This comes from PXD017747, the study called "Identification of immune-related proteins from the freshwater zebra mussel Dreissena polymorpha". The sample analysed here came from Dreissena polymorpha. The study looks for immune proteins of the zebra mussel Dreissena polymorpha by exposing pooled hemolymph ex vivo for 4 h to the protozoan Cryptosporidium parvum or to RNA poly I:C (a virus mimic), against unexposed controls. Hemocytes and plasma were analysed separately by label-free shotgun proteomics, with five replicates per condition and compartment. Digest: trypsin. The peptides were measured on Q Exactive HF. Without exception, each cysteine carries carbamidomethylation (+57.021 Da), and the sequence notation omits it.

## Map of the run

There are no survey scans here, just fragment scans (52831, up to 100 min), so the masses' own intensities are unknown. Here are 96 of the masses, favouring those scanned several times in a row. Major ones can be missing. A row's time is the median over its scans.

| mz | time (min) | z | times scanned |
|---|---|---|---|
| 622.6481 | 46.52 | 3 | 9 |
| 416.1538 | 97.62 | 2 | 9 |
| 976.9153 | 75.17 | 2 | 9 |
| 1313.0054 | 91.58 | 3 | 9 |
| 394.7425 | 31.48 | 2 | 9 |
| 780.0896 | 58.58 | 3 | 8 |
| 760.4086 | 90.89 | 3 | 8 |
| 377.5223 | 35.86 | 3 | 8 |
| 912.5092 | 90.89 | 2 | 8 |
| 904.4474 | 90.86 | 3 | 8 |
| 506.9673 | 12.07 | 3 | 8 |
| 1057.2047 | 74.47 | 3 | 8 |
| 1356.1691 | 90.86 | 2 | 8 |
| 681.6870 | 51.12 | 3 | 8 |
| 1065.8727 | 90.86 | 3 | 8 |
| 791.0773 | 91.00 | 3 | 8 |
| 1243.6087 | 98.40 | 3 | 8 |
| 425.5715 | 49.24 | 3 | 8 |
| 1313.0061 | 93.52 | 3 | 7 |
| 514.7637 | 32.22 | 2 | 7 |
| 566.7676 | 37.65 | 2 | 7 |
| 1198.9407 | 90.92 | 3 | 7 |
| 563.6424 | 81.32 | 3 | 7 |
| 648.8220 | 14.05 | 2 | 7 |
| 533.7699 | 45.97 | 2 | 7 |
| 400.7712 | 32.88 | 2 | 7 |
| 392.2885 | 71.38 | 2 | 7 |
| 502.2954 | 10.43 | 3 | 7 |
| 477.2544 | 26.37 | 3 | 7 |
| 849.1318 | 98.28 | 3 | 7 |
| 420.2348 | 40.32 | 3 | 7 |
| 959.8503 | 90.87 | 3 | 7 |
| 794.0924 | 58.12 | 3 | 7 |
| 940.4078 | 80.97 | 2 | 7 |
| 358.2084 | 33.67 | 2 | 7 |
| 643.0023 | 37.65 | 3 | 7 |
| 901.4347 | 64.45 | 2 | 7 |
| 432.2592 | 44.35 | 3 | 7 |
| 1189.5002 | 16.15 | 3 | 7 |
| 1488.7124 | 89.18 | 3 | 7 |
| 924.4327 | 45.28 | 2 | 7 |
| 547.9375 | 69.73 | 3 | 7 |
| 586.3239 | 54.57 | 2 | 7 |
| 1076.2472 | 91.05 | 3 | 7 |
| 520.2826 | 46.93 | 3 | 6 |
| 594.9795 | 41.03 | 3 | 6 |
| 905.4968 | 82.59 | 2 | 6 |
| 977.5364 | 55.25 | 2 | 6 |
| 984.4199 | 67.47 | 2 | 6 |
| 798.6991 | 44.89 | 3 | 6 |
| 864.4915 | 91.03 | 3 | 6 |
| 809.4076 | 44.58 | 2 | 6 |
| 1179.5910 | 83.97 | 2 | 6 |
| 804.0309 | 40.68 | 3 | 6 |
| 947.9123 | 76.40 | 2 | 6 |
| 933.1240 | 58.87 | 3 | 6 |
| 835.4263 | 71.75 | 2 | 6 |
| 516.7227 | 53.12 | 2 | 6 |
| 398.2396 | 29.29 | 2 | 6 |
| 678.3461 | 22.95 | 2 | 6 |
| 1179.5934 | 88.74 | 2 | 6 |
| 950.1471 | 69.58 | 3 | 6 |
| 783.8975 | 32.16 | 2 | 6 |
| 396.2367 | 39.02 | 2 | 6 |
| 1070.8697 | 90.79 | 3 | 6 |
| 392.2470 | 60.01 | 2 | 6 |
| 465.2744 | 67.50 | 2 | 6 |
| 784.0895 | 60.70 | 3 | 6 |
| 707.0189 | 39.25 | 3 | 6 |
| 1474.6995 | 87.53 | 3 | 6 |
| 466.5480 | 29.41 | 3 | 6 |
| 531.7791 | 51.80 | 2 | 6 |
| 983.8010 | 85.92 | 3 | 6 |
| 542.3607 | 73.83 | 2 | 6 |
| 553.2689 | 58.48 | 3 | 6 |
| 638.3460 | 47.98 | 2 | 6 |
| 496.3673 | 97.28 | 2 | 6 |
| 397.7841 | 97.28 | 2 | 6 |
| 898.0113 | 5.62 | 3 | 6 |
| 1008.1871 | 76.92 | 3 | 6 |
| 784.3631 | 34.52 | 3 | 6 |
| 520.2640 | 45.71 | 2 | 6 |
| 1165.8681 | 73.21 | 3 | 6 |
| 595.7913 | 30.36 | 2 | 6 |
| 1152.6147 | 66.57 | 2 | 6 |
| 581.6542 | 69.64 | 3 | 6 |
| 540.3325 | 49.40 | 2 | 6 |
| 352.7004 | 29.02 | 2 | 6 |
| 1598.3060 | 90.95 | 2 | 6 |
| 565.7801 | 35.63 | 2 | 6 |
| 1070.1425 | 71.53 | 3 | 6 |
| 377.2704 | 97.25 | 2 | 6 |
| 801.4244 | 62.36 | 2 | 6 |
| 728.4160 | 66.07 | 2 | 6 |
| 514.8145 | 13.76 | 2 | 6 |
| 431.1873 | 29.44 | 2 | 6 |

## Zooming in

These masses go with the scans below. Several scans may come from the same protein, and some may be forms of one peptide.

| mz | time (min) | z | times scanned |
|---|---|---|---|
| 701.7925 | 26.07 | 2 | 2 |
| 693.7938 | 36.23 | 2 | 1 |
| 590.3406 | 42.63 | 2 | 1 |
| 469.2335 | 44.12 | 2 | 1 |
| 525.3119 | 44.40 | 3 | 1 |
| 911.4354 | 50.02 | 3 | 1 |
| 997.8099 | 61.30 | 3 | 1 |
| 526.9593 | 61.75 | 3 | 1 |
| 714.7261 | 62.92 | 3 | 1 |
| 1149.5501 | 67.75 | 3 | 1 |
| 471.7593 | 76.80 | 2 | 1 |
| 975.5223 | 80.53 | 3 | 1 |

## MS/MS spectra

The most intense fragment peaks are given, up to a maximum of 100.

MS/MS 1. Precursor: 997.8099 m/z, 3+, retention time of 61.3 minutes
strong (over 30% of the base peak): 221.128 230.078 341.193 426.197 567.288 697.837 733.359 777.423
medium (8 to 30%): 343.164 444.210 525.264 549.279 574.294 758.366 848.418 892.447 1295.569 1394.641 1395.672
Peak identities:
* 341.19 = y3
* 567.29 = y5
* 777.42 = y7
* 892.45 = y8
* 1295.57 = y11
* 1394.64 = y12
* 697.84 = b13 2+
* 733.36 = b14 2+
* 848.42 = b16 2+
* 549.28 = y5-H2O
* 221.13 = a2
* 230.08 = internal-ND
* 343.16 = internal-GDGI
* 574.29 = internal-PLPEH
Plausible peptides:
- TFGDGIIHTSHIDAMVECNDPLPEHGK via the M+1 peak | high, 90%
Protein: Acetyl-CoA hydrolase (DPMN_118907, A0A9D4GI90)

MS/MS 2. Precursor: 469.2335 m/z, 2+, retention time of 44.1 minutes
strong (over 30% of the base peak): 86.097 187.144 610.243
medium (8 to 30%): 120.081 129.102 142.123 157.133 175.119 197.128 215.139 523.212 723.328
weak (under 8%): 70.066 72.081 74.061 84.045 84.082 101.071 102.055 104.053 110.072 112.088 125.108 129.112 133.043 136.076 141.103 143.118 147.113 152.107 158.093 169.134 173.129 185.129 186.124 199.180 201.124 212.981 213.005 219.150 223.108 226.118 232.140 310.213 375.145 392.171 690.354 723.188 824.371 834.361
Peak identities:
* 175.12 = y1
* 232.14 = y2
* 392.17 = y3
* 523.21 = y4
* 610.24 = y5
* 723.33 = y6
* 824.37 = y7
* 215.14 = b2
* 158.09 = y1-NH3
* 375.15 = y3-NH3
* 197.13 = b2-H2O
* 310.21 = b3-H2O
* 187.14 = a2
* 173.13 = internal-LS-CO
* 201.12 = internal-LS
* 74.06 = immonium T
* 86.10 = immonium L/I
* 104.05 = immonium M
* 112.09 = immonium R-NH3
* 129.11 = immonium R
* 133.04 = immonium C(cam)
Plausible peptides:
- LTLSMCGR | very high, 99%
Protein: Uncharacterized protein (DPMN_101512, A0A9D4RA48)

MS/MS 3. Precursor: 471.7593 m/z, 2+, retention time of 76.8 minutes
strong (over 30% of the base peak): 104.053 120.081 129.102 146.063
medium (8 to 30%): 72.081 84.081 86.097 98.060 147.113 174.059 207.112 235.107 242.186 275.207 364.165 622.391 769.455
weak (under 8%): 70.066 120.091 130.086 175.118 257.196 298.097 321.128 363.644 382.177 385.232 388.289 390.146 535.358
Peak identities:
* 147.11 = y1
* 275.21 = y2
* 388.29 = y3
* 535.36 = y4
* 622.39 = y5
* 769.46 = y6
* 385.23 = y6 2+
* 174.06 = b1
* 321.13 = b2
* 129.10 = y1-H2O
* 130.09 = y1-NH3
* 257.20 = y2-H2O
* 390.15 = b3-H2O
* 146.06 = a1
* 207.11 = internal-FS-CO
* 235.11 = internal-FS
* 242.19 = internal-LK
* 364.17 = internal-FSF-H2O
* 382.18 = internal-FSF
* 84.08 = immonium K-NH3
* 86.10 = immonium L/I
* 104.05 = immonium M
* 120.08 = immonium F
Plausible peptides:
- (+42.01)-MFSFLKK | very high, 99%
Protein: PDZ domain-containing protein (DPMN_000732, A0A9D4MK47)

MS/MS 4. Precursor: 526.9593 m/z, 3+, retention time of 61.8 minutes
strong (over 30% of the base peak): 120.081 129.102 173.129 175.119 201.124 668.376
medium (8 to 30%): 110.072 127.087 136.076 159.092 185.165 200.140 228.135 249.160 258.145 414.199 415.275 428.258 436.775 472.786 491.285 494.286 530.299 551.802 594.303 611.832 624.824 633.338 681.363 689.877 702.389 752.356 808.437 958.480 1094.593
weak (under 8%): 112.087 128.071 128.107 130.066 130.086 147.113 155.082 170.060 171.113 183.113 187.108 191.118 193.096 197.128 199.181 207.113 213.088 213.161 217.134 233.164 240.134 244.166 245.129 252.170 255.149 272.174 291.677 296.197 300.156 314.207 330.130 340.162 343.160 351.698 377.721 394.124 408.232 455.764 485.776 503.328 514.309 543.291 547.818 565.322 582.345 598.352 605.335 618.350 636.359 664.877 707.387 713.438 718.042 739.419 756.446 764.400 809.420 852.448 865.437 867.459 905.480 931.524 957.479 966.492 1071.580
Peak identities:
* 175.12 = y1
* 436.78 = y7 2+
* 494.29 = y8 2+
* 551.80 = y9 2+
* 633.34 = y10 2+
* 689.88 = y11 2+
* 201.12 = b2
* 314.21 = b3
* 624.82 = b11 2+
* 514.31 = y4-NH3
* 756.45 = y6-NH3
* 428.26 = y7-NH3 2+
* 485.78 = y8-NH3 2+
* 543.29 = y9-NH3 2+
* 681.36 = y11-NH3 2+
* 183.11 = b2-H2O
* 296.20 = b3-H2O
* 173.13 = a2
* 330.13 = internal-DDV
* 394.12 = internal-YDD
* 112.09 = immonium R-NH3
* 136.08 = immonium Y
Plausible peptides:
- SLLYDDVAK(+43.01)SLRR | high, 85%
Protein: Uncharacterized protein (DPMN_101512, A0A9D4RA48)

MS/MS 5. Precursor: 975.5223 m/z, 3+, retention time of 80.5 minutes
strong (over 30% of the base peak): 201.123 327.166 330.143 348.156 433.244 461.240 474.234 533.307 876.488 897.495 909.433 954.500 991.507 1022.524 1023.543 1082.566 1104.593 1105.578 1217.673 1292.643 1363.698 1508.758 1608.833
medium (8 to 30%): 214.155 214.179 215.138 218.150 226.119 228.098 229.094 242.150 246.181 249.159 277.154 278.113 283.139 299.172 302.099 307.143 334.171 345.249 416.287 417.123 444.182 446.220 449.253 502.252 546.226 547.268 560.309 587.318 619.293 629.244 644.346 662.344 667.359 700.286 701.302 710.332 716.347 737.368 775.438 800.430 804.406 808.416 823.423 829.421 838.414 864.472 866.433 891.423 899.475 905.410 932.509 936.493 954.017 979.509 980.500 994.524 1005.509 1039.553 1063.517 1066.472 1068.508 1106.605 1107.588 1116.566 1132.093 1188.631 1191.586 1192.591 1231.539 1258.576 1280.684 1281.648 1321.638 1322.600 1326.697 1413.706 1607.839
Peak identities:
* 218.15 = y2
* 547.27 = y5
* 710.33 = y6
* 823.42 = y7
* 936.49 = y8
* 1023.54 = y9
* 1280.68 = y11
* 1508.76 = y13
* 1607.84 = y14
* 1082.57 = y19 2+
* 1132.09 = y20 2+
* 1188.63 = y21 2+
* 201.12 = b2
* 994.52 = b18 2+
* 1107.59 = b20 2+
* 1005.51 = y9-H2O
* 1608.83 = y14 M+1
Plausible peptides:
- TVPSYIVSNNQIVEVEKSLLYDDVAK via the M+1 peak | very high, 99%
Protein: Uncharacterized protein (DPMN_101512, A0A9D4RA48)

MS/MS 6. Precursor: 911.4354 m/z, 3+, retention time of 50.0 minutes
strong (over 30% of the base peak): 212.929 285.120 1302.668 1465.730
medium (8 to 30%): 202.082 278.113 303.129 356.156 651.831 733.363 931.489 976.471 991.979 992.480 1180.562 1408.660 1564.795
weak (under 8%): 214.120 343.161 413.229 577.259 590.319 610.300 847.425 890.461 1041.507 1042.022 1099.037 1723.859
Peak identities:
* 590.32 = y5
* 847.43 = y7
* 976.47 = y8
* 1302.67 = y11
* 651.83 = y11 2+
* 1465.73 = y12
* 733.36 = y12 2+
* 1564.80 = y13
* 991.98 = y17 2+
* 1041.51 = y18 2+
* 202.08 = b2
* 303.13 = b3
* 285.12 = b3-H2O
* 356.16 = b4-H2O
* 214.12 = internal-NV
* 278.11 = internal-YN
* 343.16 = internal-NVE
* 992.48 = y17 2+ M+1
Plausible peptides:
- SNTAYNVEMSAVYPTKEQESTVQR | high, 90%
Protein: PDZ domain-containing protein (DPMN_000732, A0A9D4MK47)

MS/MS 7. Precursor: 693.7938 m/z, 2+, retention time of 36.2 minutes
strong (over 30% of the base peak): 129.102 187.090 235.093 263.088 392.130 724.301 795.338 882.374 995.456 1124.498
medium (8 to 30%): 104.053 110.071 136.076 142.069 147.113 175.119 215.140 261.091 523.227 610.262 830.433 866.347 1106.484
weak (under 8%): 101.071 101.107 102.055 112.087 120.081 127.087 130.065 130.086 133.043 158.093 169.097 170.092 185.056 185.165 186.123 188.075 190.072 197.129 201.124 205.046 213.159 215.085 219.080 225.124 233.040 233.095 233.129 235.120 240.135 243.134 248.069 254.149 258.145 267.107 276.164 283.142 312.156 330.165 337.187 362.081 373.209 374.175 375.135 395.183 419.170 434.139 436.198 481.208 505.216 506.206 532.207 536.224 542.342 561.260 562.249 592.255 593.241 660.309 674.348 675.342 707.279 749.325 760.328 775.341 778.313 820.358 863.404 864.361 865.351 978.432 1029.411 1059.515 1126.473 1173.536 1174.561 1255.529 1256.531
Peak identities:
* 175.12 = y1
* 276.16 = y2
* 436.20 = y3
* 523.23 = y4
* 610.26 = y5
* 724.30 = y6
* 795.34 = y7
* 882.37 = y8
* 995.46 = y9
* 1124.50 = y10
* 1255.53 = y11
* 263.09 = b2
* 392.13 = b3
* 505.22 = b4
* 592.26 = b5
* 864.36 = b8
* 158.09 = y1-NH3
* 419.17 = y3-NH3
* 506.21 = y4-NH3
* 593.24 = y5-NH3
* 707.28 = y6-NH3
* 778.31 = y7-NH3
* 865.35 = y8-NH3
* 978.43 = y9-NH3
* 1106.48 = y10-H2O
* 235.09 = a2
* 201.12 = internal-LS
* 215.14 = internal-EL-CO
* 225.12 = internal-EL-H2O
* 233.10 = internal-ME-CO
* 243.13 = internal-EL
* 248.07 = internal-SC
* 261.09 = internal-ME
* 312.16 = internal-ELS-H2O
* 330.17 = internal-ELS
* 374.18 = internal-MEL
* 102.06 = immonium E
* 104.05 = immonium M
* 112.09 = immonium R-NH3
* 133.04 = immonium C(cam)
Plausible peptides:
- MMELSANSSCTR | very high, 99%
Protein: Innexin (inx, A0A9D4KCZ9)

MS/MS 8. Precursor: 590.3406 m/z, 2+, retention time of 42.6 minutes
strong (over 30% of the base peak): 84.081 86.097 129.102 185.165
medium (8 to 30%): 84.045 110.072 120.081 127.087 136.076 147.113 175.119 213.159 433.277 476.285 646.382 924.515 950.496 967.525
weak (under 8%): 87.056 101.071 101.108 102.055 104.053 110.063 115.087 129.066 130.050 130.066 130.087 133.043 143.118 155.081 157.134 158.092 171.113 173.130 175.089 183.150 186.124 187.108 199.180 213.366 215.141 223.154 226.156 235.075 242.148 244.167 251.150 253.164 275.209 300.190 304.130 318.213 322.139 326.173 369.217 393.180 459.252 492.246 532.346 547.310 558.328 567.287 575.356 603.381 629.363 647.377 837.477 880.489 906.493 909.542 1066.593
Peak identities:
* 147.11 = y1
* 318.21 = y2
* 476.29 = y4
* 575.36 = y5
* 646.38 = y6
* 880.49 = y8
* 967.53 = y9
* 1066.59 = y10
* 213.16 = b2
* 300.19 = b3
* 129.10 = y1-H2O
* 130.09 = y1-NH3
* 459.25 = y4-NH3
* 558.33 = y5-NH3
* 629.36 = y6-NH3
* 950.50 = y9-NH3
* 369.22 = b4-H2O
* 185.17 = a2
* 143.12 = internal-AV-CO
* 171.11 = internal-AV
* 187.11 = internal-VS
* 304.13 = internal-SSF-H2O
* 322.14 = internal-SSF
* 393.18 = internal-SSFA
* 84.08 = immonium K-NH3
* 86.10 = immonium L/I
* 101.11 = immonium K
* 120.08 = immonium F
Plausible peptides:
- IVSSFAVGTK(+43.01)K | high, 85%
Protein: Acetyl-CoA hydrolase (DPMN_118907, A0A9D4GI90)

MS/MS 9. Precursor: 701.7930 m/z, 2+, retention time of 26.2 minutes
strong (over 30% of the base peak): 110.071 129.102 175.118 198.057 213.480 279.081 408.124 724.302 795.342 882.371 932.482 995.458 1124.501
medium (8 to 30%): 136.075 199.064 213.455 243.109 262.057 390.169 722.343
Compared with scan 7, the neutral mass is about 16.00 Da heavier. Shared peaks include scan 7's y1, y6, y7, y8, y9 and y10. Shifted by that mass: that scan's b2 to 279.08, b3 to 408.12.
Peak identities:
* 175.12 = y1
* 724.30 = y6
* 795.34 = y7
* 882.37 = y8
* 995.46 = y9
* 1124.50 = y10
* 279.08 = b2
* 408.12 = b3
* 390.17 = internal-M(+15.99)EL
Plausible peptides:
- MM(+15.99)ELSANSSCTR | high, 85%
- M(+15.99)MELSANSSCTR | very low, 10%
Too few site-determining ions to place the modification firmly.
Protein: Innexin (inx, A0A9D4KCZ9)

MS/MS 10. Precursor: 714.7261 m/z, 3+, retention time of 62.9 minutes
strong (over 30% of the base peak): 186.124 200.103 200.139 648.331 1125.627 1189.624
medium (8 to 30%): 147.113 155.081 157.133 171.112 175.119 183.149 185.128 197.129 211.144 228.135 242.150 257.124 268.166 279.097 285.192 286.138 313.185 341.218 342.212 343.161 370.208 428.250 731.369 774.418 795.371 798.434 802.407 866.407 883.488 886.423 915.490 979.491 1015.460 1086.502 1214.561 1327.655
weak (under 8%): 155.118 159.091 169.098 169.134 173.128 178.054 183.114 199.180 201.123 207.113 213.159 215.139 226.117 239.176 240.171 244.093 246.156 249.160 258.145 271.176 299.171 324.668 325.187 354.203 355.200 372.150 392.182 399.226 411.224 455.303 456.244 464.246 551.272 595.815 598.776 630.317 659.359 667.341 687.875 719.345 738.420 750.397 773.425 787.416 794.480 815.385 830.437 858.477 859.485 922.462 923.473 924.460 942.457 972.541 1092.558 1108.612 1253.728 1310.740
Peak identities:
* 175.12 = y1
* 464.25 = y4
* 551.27 = y5
* 648.33 = y6
* 324.67 = y6 2+
* 795.37 = y7
* 866.41 = y8
* 979.49 = y9
* 1092.56 = y10
* 1189.62 = y11
* 659.36 = y12 2+
* 687.88 = y13 2+
* 830.44 = y16 2+
* 915.49 = y18 2+
* 200.10 = b3
* 313.19 = b4
* 370.21 = b5
* 630.32 = y6-H2O
* 731.37 = y7-CH4SO
* 802.41 = y8-CH4SO
* 1125.63 = y11-CH4SO
* 1253.73 = y12-CH4SO
* 1310.74 = y13-CH4SO
* 883.49 = y18-CH4SO 2+
* 285.19 = a4
* 342.21 = a5
* 228.14 = internal-GLG
* 242.15 = internal-ALG
* 286.14 = internal-GLD
* 343.16 = internal-GLDG
* 399.23 = internal-LGLD
Plausible peptides:
- GAALGLDGLGKPIIAM(+15.99)PSTTSR | very high, 99%
Protein: Acetyl-CoA hydrolase (DPMN_118907, A0A9D4GI90)

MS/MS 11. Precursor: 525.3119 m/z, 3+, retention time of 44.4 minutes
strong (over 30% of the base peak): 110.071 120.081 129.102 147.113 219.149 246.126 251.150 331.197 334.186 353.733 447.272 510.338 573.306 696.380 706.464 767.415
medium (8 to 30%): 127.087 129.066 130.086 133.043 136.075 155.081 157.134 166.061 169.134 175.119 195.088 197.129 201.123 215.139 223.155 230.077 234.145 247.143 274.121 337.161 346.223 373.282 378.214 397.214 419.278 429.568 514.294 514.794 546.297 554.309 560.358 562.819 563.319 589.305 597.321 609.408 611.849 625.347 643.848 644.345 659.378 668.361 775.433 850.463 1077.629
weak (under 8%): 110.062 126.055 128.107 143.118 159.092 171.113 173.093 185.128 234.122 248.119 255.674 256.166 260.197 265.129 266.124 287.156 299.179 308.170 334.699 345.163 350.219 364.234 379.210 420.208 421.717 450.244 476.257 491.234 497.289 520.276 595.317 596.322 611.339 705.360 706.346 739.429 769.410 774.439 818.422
Peak identities:
* 147.11 = y1
* 260.20 = y2
* 373.28 = y3
* 510.34 = y4
* 255.67 = y4 2+
* 609.41 = y5
* 706.46 = y6
* 353.73 = y6 2+
* 1077.63 = y11
* 247.14 = b2
* 497.29 = b4
* 554.31 = b5
* 625.35 = b6
* 696.38 = b7
* 767.42 = b8
* 129.10 = y1-H2O
* 130.09 = y1-NH3
* 850.46 = b9-H2O
* 219.15 = a2
* 739.43 = a8
* 266.12 = internal-HGA
* 308.17 = internal-IHG
* 334.19 = internal-PVH
* 337.16 = internal-HGAA
* 350.22 = internal-VHL
* 364.23 = internal-HLI
* 379.21 = internal-IHGA
* 447.27 = internal-PVHL
* 560.36 = internal-PVHLI
* 110.07 = immonium H
* 120.08 = immonium F
Plausible peptides:
- VFIHGAAATPVHLIK | very high, 99%
Protein: Acetyl-CoA hydrolase (DPMN_118907, A0A9D4GI90)

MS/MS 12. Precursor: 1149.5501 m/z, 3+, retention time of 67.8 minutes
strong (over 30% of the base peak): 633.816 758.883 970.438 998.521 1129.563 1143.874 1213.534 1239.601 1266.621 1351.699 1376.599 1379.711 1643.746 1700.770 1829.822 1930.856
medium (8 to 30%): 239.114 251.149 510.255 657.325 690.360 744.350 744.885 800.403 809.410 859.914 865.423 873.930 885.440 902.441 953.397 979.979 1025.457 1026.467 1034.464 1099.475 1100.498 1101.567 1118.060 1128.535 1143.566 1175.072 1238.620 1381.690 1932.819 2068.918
Peak identities:
* 510.26 = y4
* 744.35 = y6
* 970.44 = y8
* 1099.48 = y9
* 1213.53 = y10
* 1376.60 = y11
* 1643.75 = y14
* 1700.77 = y15
* 1829.82 = y16
* 1930.86 = y17
* 1034.46 = y18 2+
* 657.33 = b6
* 885.44 = b8
* 998.52 = b9
* 1129.56 = b10
* 1266.62 = b11
* 633.82 = b11 2+
* 1379.71 = b12
* 690.36 = b12 2+
* 758.88 = b13 2+
* 809.41 = b14 2+
* 873.93 = b15 2+
* 902.44 = b16 2+
* 1025.46 = y18-H2O 2+
* 800.40 = b14-H2O 2+
* 865.42 = b15-NH3 2+
* 1101.57 = a10
* 1238.62 = a11
* 1143.87 = parent-NH3 3+
* 239.11 = internal-HT
* 251.15 = internal-HI
Plausible peptides:
- SANIRDVELMHIHTEGPGLYNEPEYAGMFR | very high, 99%
Protein: Acetyl-CoA hydrolase (DPMN_118907, A0A9D4GI90)

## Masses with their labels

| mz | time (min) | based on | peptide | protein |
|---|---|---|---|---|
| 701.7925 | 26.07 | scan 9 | MM(+15.99)ELSANSSCTR (site uncertain) | inx |
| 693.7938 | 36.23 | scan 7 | MMELSANSSCTR | inx |
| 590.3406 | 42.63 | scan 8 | IVSSFAVGTK(+43.01)K | Acetyl-CoA hydrolase (A0A9D4GI90) |
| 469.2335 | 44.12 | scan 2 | LTLSMCGR | Uncharacterized protein (A0A9D4RA48) |
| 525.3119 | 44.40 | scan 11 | VFIHGAAATPVHLIK | Acetyl-CoA hydrolase (A0A9D4GI90) |
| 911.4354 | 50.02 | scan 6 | SNTAYNVEMSAVYPTKEQESTVQR | PDZ domain-containing protein (A0A9D4MK47) |
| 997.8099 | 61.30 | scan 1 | TFGDGIIHTSHIDAMVECNDPLPEHGK via the M+1 peak | Acetyl-CoA hydrolase (A0A9D4GI90) |
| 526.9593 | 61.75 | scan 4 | SLLYDDVAK(+43.01)SLRR | Uncharacterized protein (A0A9D4RA48) |
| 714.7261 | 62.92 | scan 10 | GAALGLDGLGKPIIAM(+15.99)PSTTSR | Acetyl-CoA hydrolase (A0A9D4GI90) |
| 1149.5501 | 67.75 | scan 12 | SANIRDVELMHIHTEGPGLYNEPEYAGMFR | Acetyl-CoA hydrolase (A0A9D4GI90) |
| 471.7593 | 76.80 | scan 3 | (+42.01)-MFSFLKK | PDZ domain-containing protein (A0A9D4MK47) |
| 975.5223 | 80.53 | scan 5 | TVPSYIVSNNQIVEVEKSLLYDDVAK via the M+1 peak | Uncharacterized protein (A0A9D4RA48) |

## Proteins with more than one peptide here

- Scans 1, 8, 10, 11 and 12: 5 peptides of Acetyl-CoA hydrolase (DPMN_118907, A0A9D4GI90). These scans cover residues 60-74, 82-111, 197-223, 301-311 and 379-400 of its 411 residues.
- Scans 2, 4 and 5: 3 peptides of Uncharacterized protein (DPMN_101512, A0A9D4RA48). These scans cover residues 118-155 of its 199 residues.
- Scans 3 and 6: 2 peptides of PDZ domain-containing protein (DPMN_000732, A0A9D4MK47). These scans cover residues 1-7 and 138-161 of its 412 residues.